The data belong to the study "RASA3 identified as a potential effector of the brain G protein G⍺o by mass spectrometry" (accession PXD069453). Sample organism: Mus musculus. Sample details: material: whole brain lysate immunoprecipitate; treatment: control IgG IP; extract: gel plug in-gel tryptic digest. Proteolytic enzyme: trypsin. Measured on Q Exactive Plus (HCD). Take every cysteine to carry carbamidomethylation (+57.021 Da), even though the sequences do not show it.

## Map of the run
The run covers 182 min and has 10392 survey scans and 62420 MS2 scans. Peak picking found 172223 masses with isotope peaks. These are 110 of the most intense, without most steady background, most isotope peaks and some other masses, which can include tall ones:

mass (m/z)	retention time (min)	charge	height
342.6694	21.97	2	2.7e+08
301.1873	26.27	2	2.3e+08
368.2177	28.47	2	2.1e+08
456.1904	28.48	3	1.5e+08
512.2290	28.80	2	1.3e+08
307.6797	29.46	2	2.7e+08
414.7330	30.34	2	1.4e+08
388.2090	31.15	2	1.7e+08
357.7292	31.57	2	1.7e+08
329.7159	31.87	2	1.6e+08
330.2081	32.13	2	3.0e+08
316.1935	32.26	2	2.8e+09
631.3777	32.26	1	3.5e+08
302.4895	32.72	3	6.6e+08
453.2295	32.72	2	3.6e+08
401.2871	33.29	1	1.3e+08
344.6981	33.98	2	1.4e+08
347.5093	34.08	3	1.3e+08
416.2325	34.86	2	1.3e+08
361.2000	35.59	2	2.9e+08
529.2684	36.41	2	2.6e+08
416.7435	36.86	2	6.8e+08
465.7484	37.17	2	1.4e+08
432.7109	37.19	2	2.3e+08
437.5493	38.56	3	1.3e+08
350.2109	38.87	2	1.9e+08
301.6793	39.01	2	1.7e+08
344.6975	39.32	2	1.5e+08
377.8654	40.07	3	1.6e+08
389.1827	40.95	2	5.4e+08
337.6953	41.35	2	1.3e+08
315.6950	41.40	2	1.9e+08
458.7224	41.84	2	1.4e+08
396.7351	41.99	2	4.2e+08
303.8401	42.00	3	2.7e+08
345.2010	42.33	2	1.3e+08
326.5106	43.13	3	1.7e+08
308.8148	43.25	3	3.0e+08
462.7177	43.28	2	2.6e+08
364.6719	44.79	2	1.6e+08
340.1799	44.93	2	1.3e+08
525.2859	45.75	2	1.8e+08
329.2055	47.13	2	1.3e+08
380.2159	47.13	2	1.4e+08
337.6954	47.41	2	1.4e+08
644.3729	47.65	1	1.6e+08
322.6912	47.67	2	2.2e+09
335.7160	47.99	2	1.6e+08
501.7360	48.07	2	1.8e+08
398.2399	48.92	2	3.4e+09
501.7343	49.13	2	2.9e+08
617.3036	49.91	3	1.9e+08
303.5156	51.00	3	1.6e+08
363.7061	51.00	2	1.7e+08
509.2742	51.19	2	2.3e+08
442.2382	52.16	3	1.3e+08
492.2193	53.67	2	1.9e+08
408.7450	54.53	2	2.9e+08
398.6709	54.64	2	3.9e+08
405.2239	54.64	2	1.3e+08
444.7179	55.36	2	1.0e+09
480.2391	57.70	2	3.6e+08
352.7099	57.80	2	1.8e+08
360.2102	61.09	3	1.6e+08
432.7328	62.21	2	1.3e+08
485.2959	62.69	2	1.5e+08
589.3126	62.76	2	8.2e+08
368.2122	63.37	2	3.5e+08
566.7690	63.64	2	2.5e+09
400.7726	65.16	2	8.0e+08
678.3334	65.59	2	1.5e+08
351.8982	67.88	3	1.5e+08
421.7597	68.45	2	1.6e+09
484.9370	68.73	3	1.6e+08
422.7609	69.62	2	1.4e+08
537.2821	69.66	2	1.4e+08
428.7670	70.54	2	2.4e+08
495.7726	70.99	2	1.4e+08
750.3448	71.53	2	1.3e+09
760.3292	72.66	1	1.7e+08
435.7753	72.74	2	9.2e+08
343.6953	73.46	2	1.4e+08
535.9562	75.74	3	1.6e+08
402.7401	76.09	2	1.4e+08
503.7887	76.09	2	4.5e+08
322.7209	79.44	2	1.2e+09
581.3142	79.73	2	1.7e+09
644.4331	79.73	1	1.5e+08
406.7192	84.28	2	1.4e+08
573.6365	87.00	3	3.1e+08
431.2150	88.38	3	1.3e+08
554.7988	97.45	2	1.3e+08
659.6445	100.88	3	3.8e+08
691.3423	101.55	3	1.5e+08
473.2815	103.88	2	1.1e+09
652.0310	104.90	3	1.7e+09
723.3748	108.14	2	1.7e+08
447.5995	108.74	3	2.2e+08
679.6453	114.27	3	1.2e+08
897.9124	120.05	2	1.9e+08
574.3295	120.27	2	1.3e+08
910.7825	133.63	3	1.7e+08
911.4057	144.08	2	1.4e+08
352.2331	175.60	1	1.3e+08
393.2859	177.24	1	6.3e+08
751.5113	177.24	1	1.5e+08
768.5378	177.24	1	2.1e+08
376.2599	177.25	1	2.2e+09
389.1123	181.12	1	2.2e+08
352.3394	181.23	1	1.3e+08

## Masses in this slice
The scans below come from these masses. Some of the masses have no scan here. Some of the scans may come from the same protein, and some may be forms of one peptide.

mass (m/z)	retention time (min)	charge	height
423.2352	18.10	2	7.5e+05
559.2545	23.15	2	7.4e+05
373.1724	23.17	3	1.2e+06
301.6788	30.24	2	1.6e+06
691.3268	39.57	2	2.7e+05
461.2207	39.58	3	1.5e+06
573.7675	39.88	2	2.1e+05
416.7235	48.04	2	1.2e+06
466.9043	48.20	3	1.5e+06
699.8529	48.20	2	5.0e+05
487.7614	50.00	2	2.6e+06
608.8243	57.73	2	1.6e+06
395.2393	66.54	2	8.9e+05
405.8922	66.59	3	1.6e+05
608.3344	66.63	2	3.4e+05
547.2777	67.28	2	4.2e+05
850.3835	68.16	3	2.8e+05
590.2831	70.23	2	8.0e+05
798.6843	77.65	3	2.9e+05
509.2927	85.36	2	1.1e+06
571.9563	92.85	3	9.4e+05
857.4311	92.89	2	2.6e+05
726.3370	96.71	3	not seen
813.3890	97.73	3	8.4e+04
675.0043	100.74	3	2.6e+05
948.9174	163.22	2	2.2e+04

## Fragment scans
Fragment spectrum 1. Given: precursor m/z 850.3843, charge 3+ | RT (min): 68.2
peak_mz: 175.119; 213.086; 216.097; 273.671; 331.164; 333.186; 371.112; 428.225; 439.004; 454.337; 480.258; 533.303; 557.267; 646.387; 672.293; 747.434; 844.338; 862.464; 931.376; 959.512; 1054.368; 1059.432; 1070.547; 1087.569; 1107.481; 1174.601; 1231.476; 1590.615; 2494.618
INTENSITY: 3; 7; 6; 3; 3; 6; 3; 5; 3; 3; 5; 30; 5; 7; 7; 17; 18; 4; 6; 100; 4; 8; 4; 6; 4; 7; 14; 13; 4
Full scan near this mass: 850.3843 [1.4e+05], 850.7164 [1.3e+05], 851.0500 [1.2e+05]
Identified fragments: 175.119: y1 | 213.086: PD internal | 216.097: SQ internal | 333.186: y3 | 428.225: b4 | 480.258: y9²⁺ | 533.303: y5 | 557.267: b5 | 646.387: y6 | 672.293: b6 | 747.434: y7 | 844.338: b8 | 862.464: y8 | 931.376: b9 | 959.512: y9 | 1059.432: b10 | 1070.547: y10-NH3 | 1087.569: y10 | 1174.601: y11 | 1231.476: b12 | 1590.615: b16
Peptide: RDGVEDGDSQGDGSSQPDTISIASR (very strong, 99%)

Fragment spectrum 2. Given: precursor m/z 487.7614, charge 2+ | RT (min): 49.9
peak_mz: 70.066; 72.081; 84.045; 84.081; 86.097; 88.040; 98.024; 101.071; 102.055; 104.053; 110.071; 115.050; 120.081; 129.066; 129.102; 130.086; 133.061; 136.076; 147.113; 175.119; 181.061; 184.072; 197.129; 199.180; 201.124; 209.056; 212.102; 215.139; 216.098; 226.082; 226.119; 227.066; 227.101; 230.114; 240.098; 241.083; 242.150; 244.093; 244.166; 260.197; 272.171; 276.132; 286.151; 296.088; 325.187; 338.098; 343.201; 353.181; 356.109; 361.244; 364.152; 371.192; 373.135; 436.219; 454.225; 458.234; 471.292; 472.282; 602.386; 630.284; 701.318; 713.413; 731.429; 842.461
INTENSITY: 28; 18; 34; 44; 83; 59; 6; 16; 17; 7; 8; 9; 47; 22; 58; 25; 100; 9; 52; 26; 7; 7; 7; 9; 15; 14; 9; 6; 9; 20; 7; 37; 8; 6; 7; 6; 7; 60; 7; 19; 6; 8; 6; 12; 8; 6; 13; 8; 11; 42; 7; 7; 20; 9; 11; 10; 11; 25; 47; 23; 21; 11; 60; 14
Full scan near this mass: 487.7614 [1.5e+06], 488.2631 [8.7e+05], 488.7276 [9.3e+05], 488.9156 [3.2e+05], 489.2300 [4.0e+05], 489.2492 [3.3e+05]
Identified fragments: 84.045: imm(E-H2O) | 84.081: imm(K-NH3) | 86.097: imm(L/I) | 88.040: a1 | 101.071: imm(Q) | 102.055: imm(E) | 129.102: y1-H2O | 130.086: y1-NH3 | 147.113: y1 | 197.129: TL-H2O internal | 212.102: QT-H2O internal | 215.139: TL internal | 216.098: a2 | 226.082: b2-H2O | 227.066: b2-NH3 | 230.114: QT internal | 242.150: IQ internal | 244.093: b2 | 260.197: y2 | 353.181: QEI-H2O internal | 356.109: b3-NH3 | 361.244: y3 | 371.192: QEI internal | 373.135: b3 | 471.292: y4-H2O | 602.386: y5 | 713.413: y6-H2O | 731.429: y6 | 842.461: y7-NH3
Peptide: DQEIQTLK (very strong, 99%)

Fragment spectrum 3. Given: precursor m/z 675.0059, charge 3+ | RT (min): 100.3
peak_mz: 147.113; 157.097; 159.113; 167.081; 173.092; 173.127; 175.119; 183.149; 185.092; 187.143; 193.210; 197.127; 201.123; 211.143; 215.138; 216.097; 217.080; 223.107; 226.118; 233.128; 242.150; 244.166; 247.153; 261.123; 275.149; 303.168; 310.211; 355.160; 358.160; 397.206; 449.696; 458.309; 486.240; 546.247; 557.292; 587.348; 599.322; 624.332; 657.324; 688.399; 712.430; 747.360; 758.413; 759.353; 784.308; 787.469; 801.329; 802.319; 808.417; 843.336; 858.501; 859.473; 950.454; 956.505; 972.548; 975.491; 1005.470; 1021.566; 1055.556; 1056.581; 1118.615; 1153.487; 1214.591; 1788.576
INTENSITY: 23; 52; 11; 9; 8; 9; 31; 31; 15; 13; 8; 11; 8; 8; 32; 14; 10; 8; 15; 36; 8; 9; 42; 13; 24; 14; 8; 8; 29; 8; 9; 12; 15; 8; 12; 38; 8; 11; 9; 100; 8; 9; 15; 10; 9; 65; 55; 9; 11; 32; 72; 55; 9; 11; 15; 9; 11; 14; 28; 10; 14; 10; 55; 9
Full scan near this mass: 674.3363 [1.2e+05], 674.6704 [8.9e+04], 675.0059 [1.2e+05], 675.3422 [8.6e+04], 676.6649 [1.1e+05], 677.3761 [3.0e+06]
Identified fragments: 157.097: a2 | 167.081: b2-H2O | 175.119: y1 | 185.092: b2 | 486.240: y4 | 599.322: y5 | 759.353: y6 | 808.417: b8 | 1214.591: y11
Peptide: SPPQEGLVPSSALCISHSR with an M+1 precursor (strong, 90%)

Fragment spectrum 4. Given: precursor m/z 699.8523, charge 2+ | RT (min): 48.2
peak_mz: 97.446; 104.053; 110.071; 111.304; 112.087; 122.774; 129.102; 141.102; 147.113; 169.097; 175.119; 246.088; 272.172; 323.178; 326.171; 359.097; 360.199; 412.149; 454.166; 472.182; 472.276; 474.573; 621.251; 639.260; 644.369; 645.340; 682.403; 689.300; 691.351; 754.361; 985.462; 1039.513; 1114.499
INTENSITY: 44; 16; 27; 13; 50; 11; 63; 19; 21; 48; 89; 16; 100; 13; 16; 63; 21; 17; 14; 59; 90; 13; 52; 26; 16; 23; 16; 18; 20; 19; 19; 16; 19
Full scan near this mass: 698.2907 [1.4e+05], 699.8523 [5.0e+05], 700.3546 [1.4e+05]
Identified fragments: 112.087: imm(R-NH3) | 141.102: a2 | 169.097: b2 | 175.119: y1 | 326.171: PVE internal | 360.199: y3 | 645.340: y5 | 754.361: b7 | 985.462: y8-NH3 | 1039.513: b9
Peptide: APVEELDREGQR (strong, 90%)

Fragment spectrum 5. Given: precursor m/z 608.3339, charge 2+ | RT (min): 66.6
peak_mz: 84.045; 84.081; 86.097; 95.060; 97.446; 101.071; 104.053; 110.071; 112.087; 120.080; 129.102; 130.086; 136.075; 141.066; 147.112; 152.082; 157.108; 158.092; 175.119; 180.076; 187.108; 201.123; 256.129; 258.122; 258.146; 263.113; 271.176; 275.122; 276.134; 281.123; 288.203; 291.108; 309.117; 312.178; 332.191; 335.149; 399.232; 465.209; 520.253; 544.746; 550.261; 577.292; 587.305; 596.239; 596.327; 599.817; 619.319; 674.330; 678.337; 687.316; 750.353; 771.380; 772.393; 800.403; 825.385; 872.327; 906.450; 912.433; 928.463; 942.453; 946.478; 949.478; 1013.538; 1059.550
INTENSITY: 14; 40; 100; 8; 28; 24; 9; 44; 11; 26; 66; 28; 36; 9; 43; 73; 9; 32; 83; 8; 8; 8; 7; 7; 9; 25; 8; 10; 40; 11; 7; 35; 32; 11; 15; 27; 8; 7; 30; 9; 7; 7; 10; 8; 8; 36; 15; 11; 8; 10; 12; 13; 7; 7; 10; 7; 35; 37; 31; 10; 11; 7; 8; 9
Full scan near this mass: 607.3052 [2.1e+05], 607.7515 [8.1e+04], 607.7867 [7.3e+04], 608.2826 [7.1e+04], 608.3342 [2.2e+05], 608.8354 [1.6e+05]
Identified fragments: 84.045: imm(E-H2O) | 86.097: imm(L/I) | 101.071: imm(Q) | 112.087: imm(R-NH3) | 157.108: y1-H2O | 158.092: y1-NH3 | 175.119: y1 | 271.176: y2-NH3 | 288.203: y2 | 399.232: b3 | 599.817: p-NH3²⁺ | 687.316: b5 | 800.403: b6 | 928.463: b7 | 946.478: y7 | 1059.550: y8
Peptide: RLEQCLQLR (very strong, 99%)

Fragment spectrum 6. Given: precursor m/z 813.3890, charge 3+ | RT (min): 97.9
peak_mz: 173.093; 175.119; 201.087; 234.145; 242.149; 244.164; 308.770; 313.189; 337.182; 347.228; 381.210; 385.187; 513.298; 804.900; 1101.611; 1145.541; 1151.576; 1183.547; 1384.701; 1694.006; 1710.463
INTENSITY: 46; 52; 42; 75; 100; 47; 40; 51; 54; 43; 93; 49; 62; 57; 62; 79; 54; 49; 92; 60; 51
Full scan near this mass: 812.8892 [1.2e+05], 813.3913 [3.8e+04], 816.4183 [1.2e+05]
Identified fragments: none made
Peptide: unknown

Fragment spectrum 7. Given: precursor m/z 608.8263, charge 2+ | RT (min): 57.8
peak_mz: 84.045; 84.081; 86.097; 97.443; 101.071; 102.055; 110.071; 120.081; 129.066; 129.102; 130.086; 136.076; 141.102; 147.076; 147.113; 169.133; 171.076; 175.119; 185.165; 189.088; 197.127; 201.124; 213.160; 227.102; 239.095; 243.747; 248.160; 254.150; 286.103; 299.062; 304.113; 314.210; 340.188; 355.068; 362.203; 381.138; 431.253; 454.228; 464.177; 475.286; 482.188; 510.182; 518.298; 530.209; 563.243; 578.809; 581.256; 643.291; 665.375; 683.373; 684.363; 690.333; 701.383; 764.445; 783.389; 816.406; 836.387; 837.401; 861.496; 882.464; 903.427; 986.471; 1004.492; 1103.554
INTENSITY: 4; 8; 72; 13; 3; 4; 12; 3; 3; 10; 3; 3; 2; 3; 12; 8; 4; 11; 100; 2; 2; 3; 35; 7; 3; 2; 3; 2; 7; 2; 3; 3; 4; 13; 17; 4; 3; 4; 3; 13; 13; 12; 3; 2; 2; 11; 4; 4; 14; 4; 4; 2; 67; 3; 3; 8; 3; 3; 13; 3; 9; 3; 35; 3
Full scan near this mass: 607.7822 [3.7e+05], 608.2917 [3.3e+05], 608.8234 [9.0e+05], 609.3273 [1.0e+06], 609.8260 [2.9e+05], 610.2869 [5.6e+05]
Identified fragments: 84.045: imm(E-H2O) | 84.081: imm(K-NH3) | 86.097: imm(L/I) | 102.055: imm(E) | 129.102: y1-H2O | 130.086: y1-NH3 | 147.113: y1 | 171.076: TS-H2O internal | 185.165: a2 | 189.088: TS internal | 201.124: VT internal | 213.160: b2 | 227.102: PE internal | 248.160: y2 | 286.103: TSD-H2O internal | 304.113: TSD internal | 314.210: b3 | 340.188: PEI internal | 362.203: y3 | 454.228: PEIN internal | 475.286: y4 | 683.373: y6-H2O | 701.383: y6 | 816.406: y7 | 986.471: y9-H2O | 1004.492: y9 | 1103.554: y10
Peptide: LVTSDPEINTK (very strong, 99%)

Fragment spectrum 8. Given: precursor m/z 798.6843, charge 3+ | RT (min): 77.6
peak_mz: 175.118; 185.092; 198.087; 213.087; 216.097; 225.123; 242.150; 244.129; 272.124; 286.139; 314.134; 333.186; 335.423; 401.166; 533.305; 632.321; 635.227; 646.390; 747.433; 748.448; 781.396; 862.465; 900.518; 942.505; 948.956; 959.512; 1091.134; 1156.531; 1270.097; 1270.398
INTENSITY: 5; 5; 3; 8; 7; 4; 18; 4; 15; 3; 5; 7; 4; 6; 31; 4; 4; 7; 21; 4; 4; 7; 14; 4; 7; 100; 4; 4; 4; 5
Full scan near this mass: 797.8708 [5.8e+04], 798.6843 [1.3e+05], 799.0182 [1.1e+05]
Identified fragments: 175.118: y1 | 185.092: PD-CO internal | 198.087: SQ-H2O internal | 213.087: PD internal | 216.097: SQ internal | 244.129: a3 | 272.124: b3 | 286.139: GVE internal | 314.134: PDT internal | 333.186: y3 | 401.166: b4 | 533.305: y5 | 646.390: y6 | 747.433: y7 | 862.465: y8 | 959.512: y9
Peptide: DGVEDGDSQGDGSSQPDTISIASR with an M+1 precursor (strong, 90%)

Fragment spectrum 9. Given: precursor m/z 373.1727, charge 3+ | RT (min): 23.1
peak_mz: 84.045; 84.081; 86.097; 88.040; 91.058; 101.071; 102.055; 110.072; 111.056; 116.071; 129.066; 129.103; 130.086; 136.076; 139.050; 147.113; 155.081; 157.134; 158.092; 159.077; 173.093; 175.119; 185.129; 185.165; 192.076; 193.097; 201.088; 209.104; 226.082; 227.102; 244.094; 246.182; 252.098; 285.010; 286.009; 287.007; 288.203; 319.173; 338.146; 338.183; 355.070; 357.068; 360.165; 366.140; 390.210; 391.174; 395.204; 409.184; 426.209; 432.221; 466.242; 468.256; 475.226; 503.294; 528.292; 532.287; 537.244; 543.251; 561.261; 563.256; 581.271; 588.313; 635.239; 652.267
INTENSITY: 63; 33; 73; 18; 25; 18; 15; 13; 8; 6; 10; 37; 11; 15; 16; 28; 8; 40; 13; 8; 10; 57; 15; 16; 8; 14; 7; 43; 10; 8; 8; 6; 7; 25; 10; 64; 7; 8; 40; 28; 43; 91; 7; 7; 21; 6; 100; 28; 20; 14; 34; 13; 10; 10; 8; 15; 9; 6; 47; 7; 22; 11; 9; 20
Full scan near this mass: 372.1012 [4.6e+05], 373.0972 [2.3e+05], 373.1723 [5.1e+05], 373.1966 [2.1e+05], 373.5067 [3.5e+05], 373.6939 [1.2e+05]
Identified fragments: 84.045: imm(E-H2O) | 88.040: imm(D) | 101.071: imm(Q) | 102.055: imm(E) | 110.072: imm(H) | 136.076: imm(Y) | 158.092: y1-NH3 | 175.119: y1 | 209.104: b2 | 244.094: DAG internal | 338.146: b3 | 338.183: y2 | 391.174: b4-H2O | 395.204: y3 | 409.184: b4 | 466.242: y4 | 537.244: b5 | 563.256: y5-H2O | 581.271: y5 | 635.239: b6-NH3 | 652.267: b6
Peptide: AHEAQDAGYR (very strong, 99%)

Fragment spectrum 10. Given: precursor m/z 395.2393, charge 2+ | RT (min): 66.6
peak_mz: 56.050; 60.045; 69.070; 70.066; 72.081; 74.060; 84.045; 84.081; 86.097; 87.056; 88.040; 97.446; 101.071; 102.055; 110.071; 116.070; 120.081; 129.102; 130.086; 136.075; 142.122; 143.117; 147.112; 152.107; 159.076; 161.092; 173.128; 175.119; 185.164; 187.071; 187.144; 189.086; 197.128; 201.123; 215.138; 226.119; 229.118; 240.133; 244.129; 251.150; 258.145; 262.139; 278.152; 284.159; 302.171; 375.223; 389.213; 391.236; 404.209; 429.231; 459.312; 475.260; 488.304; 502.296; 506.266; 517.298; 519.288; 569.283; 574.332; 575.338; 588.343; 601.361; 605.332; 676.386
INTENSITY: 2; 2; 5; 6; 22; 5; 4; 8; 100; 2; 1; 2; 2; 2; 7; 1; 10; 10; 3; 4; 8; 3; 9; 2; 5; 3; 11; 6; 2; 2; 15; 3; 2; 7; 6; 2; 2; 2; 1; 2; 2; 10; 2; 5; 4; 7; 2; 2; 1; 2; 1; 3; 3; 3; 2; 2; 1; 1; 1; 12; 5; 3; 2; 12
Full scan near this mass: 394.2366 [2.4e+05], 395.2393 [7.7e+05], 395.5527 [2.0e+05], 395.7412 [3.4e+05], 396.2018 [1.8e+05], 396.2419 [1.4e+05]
Identified fragments: 60.045: imm(S) | 74.060: imm(T) | 84.081: imm(K-NH3) | 86.097: imm(L/I) | 88.040: imm(D) | 129.102: y1-H2O | 130.086: y1-NH3 | 147.112: y1 | 161.092: TS-CO internal | 173.128: SL-CO internal | 187.144: a2 | 189.086: TS internal | 197.128: b2-H2O | 201.123: SL internal | 215.138: b2 | 229.118: LD internal | 244.129: y2-H2O | 262.139: y2 | 284.159: b3-H2O | 302.171: b3 | 375.223: y3 | 429.231: SLLD internal | 488.304: y4 | 575.338: y5 | 676.386: y6
Peptide: ITSLLDK (very strong, 99%)

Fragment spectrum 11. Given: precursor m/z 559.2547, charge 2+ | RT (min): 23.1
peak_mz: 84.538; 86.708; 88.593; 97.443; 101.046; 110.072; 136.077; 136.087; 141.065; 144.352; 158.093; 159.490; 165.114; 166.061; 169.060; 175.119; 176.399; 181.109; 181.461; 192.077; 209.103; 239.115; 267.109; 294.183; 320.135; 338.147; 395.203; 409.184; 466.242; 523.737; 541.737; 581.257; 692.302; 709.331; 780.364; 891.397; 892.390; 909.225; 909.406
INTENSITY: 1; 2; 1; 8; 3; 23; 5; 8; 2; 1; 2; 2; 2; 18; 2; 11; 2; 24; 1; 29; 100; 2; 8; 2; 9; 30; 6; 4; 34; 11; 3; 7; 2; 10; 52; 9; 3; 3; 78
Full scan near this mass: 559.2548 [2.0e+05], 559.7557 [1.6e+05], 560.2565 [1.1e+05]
Same neutral mass as scan 9, at another charge and at about the same time. Recurring here: that scan's b2, b3, b4, y1, y3 and y4.
Identified fragments: 110.072: imm(H) | 136.077: imm(Y) | 158.093: y1-NH3 | 175.119: y1 | 181.109: a2 | 209.103: b2 | 239.115: HE-CO internal | 267.109: HE internal | 320.135: b3-H2O | 338.147: b3 | 395.203: y3 | 409.184: b4 | 466.242: y4 | 523.737: y9²⁺ | 692.302: y6-NH3 | 709.331: y6 | 780.364: y7 | 891.397: y8-H2O | 909.406: y8
Peptide: AHEAQDAGYR (very strong, 99%)

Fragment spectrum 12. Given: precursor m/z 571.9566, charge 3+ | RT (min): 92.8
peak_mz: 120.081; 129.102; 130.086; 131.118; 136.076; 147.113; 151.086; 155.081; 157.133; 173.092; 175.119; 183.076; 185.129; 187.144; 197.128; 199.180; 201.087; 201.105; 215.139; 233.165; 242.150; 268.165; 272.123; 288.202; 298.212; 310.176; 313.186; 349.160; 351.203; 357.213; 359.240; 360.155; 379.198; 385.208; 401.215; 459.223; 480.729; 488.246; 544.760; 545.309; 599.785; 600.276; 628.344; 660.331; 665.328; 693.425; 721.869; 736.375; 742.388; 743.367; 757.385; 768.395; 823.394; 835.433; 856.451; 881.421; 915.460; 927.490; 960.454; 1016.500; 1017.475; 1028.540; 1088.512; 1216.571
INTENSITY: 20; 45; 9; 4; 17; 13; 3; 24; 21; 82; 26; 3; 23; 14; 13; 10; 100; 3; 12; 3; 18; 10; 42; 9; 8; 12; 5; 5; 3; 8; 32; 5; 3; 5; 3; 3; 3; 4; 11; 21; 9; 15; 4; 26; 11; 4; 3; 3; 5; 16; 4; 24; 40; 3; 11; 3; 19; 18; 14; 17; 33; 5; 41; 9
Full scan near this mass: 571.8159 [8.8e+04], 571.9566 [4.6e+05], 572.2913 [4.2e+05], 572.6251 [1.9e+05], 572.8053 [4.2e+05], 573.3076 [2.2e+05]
Identified fragments: 136.076: imm(Y) | 157.133: AL-CO internal | 173.092: a2 | 175.119: y1 | 183.076: b2-H2O | 185.129: AL internal | 201.087: b2 | 242.150: LQ internal | 272.123: b3 | 288.202: y2 | 298.212: ALL internal | 313.186: LQA internal | 357.213: a4 | 359.240: y3 | 385.208: b4 | 480.729: y8²⁺ | 544.760: y10²⁺ | 545.309: y5 | 599.785: y11-H2O²⁺ | 600.276: y11-NH3²⁺ | 660.331: y6 | 665.328: y12²⁺ | 721.869: y13²⁺ | 757.385: y14²⁺ | 823.394: y7 | 960.454: y8 | 1017.475: y9 | 1088.512: y10 | 1216.571: y11
Peptide: AEALLQAGHYDADAIR (very strong, 99%)

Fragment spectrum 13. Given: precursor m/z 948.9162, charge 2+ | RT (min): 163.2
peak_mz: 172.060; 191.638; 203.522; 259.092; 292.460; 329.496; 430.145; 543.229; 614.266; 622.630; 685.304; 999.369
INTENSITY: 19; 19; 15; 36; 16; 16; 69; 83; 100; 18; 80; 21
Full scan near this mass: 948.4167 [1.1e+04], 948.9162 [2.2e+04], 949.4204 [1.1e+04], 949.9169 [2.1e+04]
Identified fragments: 172.060: b1 | 430.145: b3 | 543.229: b4
Peptide: (+42.01)-EEEINYDSQTM(+15.99)NIPR (weak, 60%)

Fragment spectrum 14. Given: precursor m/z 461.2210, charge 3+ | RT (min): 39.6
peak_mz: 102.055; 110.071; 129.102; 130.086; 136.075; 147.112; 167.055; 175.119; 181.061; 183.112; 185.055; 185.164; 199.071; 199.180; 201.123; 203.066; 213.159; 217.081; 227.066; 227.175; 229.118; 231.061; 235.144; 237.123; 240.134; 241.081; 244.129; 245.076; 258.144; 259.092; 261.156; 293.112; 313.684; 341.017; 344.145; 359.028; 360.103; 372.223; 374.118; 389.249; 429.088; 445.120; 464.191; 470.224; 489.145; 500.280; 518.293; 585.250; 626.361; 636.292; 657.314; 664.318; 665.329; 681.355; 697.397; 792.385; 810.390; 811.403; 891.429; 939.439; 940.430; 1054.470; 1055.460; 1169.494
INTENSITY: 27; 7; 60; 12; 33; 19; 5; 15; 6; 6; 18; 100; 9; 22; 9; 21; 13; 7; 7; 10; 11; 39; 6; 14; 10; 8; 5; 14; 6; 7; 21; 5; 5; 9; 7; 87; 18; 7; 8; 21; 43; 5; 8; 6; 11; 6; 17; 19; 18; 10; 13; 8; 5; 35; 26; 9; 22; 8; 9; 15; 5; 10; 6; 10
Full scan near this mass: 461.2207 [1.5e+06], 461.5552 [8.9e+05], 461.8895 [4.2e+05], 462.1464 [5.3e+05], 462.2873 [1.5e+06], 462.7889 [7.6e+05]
Identified fragments: 102.055: imm(E) | 129.102: y1-H2O | 130.086: y1-NH3 | 136.075: imm(Y) | 147.112: y1 | 185.164: a2 | 213.159: b2 | 244.129: y2-NH3 | 261.156: y2 | 344.145: IDD internal | 360.103: DDE internal | 372.223: y3-NH3 | 374.118: DEE internal | 389.249: y3 | 470.224: y7²⁺ | 489.145: DDEE internal | 500.280: y4-H2O | 518.293: y4 | 585.250: y9²⁺ | 681.355: y5 | 792.385: y6-H2O | 810.390: y6 | 939.439: y7 | 1054.470: y8 | 1169.494: y9
Peptide: VIDDEEYEKNK (very strong, 99%)

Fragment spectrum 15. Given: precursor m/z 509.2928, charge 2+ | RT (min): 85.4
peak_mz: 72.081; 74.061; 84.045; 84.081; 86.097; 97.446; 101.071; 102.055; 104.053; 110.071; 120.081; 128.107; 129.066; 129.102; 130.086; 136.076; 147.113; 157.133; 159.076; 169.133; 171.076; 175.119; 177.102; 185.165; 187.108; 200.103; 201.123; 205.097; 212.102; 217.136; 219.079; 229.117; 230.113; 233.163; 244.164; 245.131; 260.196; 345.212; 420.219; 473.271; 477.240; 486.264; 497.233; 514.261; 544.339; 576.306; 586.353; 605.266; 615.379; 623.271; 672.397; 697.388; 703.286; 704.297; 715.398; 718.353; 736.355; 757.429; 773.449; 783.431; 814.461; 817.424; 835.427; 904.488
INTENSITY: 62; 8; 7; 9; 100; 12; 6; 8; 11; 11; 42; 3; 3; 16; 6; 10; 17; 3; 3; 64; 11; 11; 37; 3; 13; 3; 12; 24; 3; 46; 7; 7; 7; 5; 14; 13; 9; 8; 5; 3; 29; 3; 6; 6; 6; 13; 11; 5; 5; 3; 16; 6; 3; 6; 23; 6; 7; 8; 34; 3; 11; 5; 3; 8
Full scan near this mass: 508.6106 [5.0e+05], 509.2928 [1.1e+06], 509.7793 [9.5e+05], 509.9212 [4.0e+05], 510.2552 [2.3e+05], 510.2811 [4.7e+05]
Identified fragments: 74.061: imm(T) | 84.081: imm(K-NH3) | 86.097: imm(L/I) | 104.053: imm(M) | 129.102: y1-H2O | 130.086: y1-NH3 | 147.113: y1 | 212.102: TGA-H2O internal | 217.136: a2 | 230.113: TGA internal | 245.131: b2 | 260.196: y2 | 544.339: y5 | 615.379: y6 | 672.397: y7 | 773.449: y8 | 904.488: y9
Peptide: LMTGAGNILK (very strong, 99%)

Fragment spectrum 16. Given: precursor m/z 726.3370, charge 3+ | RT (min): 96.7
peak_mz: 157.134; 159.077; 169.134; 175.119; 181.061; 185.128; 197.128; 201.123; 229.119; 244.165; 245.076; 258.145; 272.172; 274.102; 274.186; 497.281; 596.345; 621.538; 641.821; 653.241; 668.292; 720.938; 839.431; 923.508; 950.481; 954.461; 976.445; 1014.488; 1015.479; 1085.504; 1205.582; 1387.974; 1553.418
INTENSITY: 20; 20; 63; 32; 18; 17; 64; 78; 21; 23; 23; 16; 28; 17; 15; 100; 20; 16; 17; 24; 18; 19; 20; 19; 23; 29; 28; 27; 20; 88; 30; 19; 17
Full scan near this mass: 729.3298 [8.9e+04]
Identified fragments: none made
Peptide: no peptide assigned

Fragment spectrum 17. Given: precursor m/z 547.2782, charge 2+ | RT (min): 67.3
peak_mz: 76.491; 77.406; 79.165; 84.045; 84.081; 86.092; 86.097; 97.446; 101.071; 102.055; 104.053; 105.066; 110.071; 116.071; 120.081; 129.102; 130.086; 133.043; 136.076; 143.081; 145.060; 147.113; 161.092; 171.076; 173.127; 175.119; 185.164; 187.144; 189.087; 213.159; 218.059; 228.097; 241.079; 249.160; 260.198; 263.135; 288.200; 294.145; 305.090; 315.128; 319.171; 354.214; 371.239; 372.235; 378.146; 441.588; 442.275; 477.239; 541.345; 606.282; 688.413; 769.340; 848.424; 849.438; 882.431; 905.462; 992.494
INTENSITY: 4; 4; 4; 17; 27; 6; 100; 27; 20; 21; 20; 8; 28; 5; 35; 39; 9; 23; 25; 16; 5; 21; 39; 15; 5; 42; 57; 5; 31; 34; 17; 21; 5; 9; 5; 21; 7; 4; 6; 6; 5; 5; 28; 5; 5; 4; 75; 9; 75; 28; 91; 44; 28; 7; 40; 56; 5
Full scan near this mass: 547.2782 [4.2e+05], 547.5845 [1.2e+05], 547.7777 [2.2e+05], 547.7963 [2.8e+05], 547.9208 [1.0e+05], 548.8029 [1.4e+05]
Identified fragments: 120.081: imm(F) | 133.043: imm(C(cam)) | 161.092: a2 | 171.076: b2-H2O | 175.119: y1 | 189.087: b2 | 228.097: b3-H2O | 305.090: SGC internal | 354.214: y3-NH3 | 371.239: y3 | 442.275: y4 | 541.345: y5 | 688.413: y6 | 905.462: y8 | 992.494: y9
Peptide: TSGCFVAPVR (very strong, 99%)

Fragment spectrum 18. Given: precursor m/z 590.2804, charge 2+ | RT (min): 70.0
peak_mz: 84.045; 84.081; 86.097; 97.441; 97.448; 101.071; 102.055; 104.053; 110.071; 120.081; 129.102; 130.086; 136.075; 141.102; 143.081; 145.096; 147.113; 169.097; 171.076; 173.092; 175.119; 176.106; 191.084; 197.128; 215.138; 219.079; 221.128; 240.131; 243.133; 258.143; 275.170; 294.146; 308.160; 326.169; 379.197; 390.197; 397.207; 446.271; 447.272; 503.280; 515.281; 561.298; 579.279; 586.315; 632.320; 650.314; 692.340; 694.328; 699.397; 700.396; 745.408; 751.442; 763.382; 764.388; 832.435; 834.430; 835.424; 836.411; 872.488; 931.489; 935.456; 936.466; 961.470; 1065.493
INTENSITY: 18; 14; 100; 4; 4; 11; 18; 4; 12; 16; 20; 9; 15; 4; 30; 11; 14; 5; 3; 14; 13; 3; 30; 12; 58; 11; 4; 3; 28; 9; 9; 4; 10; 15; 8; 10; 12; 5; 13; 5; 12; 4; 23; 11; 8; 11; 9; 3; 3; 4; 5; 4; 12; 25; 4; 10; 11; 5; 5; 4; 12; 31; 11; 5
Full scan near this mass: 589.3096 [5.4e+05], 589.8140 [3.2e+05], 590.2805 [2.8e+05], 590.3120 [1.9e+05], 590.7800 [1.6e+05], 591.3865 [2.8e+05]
Identified fragments: 84.045: imm(E-H2O) | 84.081: imm(K-NH3) | 86.097: imm(L/I) | 101.071: imm(Q) | 102.055: imm(E) | 104.053: imm(M) | 129.102: y1-H2O | 130.086: y1-NH3 | 147.113: y1 | 191.084: a2 | 219.079: b2 | 258.143: y2-NH3 | 275.170: y2 | 390.197: y3 | 503.280: y4 | 632.320: y5 | 745.408: y6 | 832.435: y7 | 961.470: y8
Peptide: SMESIEIDQK (very strong, 99%)

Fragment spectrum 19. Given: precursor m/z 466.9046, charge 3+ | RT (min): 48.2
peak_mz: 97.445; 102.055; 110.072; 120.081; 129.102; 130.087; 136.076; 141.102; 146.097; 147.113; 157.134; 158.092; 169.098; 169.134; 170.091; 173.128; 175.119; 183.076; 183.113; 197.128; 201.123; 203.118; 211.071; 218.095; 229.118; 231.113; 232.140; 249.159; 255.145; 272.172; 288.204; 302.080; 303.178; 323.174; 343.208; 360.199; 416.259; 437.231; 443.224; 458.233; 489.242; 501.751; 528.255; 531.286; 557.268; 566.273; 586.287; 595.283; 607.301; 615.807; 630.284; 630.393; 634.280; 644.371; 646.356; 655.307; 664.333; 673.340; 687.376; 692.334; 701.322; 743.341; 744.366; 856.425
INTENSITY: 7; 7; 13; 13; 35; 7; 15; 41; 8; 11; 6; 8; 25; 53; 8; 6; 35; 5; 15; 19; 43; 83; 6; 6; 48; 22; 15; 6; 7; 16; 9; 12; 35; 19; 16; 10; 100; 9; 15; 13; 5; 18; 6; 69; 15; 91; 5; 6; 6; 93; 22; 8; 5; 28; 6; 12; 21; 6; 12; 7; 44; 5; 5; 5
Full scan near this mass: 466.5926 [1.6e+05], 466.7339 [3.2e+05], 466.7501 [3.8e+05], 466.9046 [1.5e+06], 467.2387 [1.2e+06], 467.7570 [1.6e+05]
The same neutral mass as scan 4, in a different charge state and at about the same time. The peaks in common include that scan's b2, y1 and y3.
Identified fragments: 102.055: imm(E) | 141.102: a2 | 158.092: y1-NH3 | 169.098: b2 | 175.119: y1 | 303.178: y2 | 323.174: y5²⁺ | 360.199: y3 | 437.231: y7²⁺ | 443.224: y11³⁺ | 489.242: y4 | 501.751: y8²⁺ | 557.268: y9-H2O²⁺ | 566.273: y9²⁺ | 615.807: y10²⁺ | 664.333: y11²⁺ | 743.341: y6-NH3 | 856.425: y7-NH3
Peptide: APVEELDREGQR (very strong, 99%)

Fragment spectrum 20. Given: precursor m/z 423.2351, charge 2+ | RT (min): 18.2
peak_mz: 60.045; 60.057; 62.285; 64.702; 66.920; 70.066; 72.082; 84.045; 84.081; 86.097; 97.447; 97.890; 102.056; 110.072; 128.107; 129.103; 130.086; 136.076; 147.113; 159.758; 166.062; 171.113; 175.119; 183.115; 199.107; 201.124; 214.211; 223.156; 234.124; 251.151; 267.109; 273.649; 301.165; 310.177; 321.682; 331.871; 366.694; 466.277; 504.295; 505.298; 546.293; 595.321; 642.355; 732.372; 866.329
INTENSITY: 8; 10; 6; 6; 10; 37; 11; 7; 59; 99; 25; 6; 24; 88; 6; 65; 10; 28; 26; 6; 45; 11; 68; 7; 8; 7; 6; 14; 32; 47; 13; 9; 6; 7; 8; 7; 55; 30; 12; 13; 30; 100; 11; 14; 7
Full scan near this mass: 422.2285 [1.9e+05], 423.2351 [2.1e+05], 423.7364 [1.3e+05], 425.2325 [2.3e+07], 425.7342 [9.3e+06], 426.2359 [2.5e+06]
Identified fragments: 60.045: imm(S) | 72.082: imm(V) | 86.097: imm(L/I) | 110.072: imm(H) | 175.119: y1 | 223.156: a2 | 251.151: b2 | 366.694: y6²⁺ | 595.321: y5
Peptide: LHSVSFR (very weak, 25%)

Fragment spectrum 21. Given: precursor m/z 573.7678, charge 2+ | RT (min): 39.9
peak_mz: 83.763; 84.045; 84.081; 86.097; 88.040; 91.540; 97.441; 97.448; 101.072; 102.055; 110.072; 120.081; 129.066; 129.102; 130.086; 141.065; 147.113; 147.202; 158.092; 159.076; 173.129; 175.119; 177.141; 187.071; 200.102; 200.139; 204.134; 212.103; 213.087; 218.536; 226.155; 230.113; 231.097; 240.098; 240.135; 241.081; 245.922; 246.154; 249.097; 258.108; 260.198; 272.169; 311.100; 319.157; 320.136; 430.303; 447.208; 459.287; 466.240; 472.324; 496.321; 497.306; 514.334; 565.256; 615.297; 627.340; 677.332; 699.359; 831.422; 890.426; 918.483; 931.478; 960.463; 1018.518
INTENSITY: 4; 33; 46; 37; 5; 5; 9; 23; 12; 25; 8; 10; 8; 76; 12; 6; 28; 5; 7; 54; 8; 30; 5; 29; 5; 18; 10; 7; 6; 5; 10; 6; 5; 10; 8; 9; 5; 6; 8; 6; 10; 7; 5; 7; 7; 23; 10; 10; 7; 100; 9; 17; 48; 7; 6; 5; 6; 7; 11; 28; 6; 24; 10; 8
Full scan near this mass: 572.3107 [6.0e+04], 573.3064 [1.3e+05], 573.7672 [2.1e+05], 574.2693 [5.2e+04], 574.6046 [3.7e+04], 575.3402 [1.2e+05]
Identified fragments: 84.045: imm(E-H2O) | 84.081: imm(K-NH3) | 86.097: imm(L/I) | 88.040: a1 | 101.072: imm(Q) | 102.055: imm(E) | 129.102: y1-H2O | 130.086: y1-NH3 | 147.113: y1 | 159.076: a2 | 187.071: b2 | 260.198: y2 | 459.287: y4 | 565.256: p-NH3²⁺ | 699.359: y6-NH3 | 831.422: y7 | 960.463: y8
Peptide: DAEDQEAQLK (moderate, 80%)

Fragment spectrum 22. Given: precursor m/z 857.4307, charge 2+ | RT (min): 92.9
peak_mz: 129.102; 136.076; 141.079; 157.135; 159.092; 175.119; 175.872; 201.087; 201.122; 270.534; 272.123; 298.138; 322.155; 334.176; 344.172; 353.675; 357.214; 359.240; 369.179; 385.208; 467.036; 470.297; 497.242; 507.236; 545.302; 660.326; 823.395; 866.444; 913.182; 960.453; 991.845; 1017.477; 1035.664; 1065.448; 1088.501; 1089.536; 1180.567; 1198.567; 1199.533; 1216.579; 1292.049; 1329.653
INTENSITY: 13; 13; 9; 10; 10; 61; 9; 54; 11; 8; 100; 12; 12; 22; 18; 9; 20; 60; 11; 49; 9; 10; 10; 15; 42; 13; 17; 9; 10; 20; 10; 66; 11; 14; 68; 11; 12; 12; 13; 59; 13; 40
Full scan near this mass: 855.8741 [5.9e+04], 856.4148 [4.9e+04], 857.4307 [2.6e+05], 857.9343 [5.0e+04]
Same neutral mass as scan 12, at another charge and at about the same time. Recurring here: scan 12's y3, y5, y6, y7, y8, y9, y10 and y11.
Identified fragments: 136.076: imm(Y) | 175.119: y1 | 201.087: b2 | 272.123: b3 | 357.214: a4 | 359.240: y3 | 385.208: b4 | 545.302: y5 | 660.326: y6 | 823.395: y7 | 960.453: y8 | 1017.477: y9 | 1088.501: y10 | 1198.567: y11-H2O | 1199.533: y11-NH3 | 1216.579: y11 | 1329.653: y12
Peptide: AEALLQAGHYDADAIR (very strong, 99%)

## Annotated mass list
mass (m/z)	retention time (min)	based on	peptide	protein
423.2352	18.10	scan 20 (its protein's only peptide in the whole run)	LHSVSFR (only a guess)	Rnpepl1, if the peptide is right (rests on one peptide)
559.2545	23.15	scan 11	AHEAQDAGYR	Ppp3ca (or a close relative)
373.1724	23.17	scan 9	AHEAQDAGYR	Ppp3ca (or a close relative)
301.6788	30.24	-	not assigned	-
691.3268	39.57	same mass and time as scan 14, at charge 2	VIDDEEYEKNK	Slc8a1
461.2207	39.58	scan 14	VIDDEEYEKNK	Slc8a1
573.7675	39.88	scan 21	DAEDQEAQLK (uncertain)	Nudc, if the peptide is right
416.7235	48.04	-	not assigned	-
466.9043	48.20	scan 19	APVEELDREGQR	Kalrn
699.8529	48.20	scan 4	APVEELDREGQR	Kalrn
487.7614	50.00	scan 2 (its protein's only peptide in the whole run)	DQEIQTLK	Homer3 (rests on one peptide)
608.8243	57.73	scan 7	LVTSDPEINTK	Nudc
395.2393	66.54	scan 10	ITSLLDK	Kalrn
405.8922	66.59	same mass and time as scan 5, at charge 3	RLEQCLQLR	Kalrn
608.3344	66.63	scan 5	RLEQCLQLR	Kalrn
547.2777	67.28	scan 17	TSGCFVAPVR	Cbln3
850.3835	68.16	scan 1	RDGVEDGDSQGDGSSQPDTISIASR	Kalrn
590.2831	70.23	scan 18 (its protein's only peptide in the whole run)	SMESIEIDQK	Map2k7 (rests on one peptide)
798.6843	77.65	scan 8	DGVEDGDSQGDGSSQPDTISIASR with an M+1 precursor	Kalrn
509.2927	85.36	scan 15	LMTGAGNILK	Slc8a1
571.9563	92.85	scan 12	AEALLQAGHYDADAIR	Kalrn
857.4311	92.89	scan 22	AEALLQAGHYDADAIR	Kalrn
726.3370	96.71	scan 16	not assigned	-
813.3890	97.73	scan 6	not assigned	-
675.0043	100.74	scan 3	SPPQEGLVPSSALCISHSR with an M+1 precursor	Kalrn
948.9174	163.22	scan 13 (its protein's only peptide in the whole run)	(+42.01)-EEEINYDSQTM(+15.99)NIPR (uncertain)	Potefam3b, if the peptide is right (rests on one peptide)

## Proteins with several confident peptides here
- Scans 1, 3, 4, 5, 8, 10, 12, 19 and 22: 7 peptides of Kalirin (Kalrn, A2CG49). These scans cover residues 222-233, 263-269, 867-875, 936-951, 1582-1606 and 1667-1685 of its 2964 residues.
- Scans 14 and 15: 2 peptides of Sodium/calcium exchanger 1 (Slc8a1, P70414). These scans cover residues 368-377 and 607-617 of its 970 residues.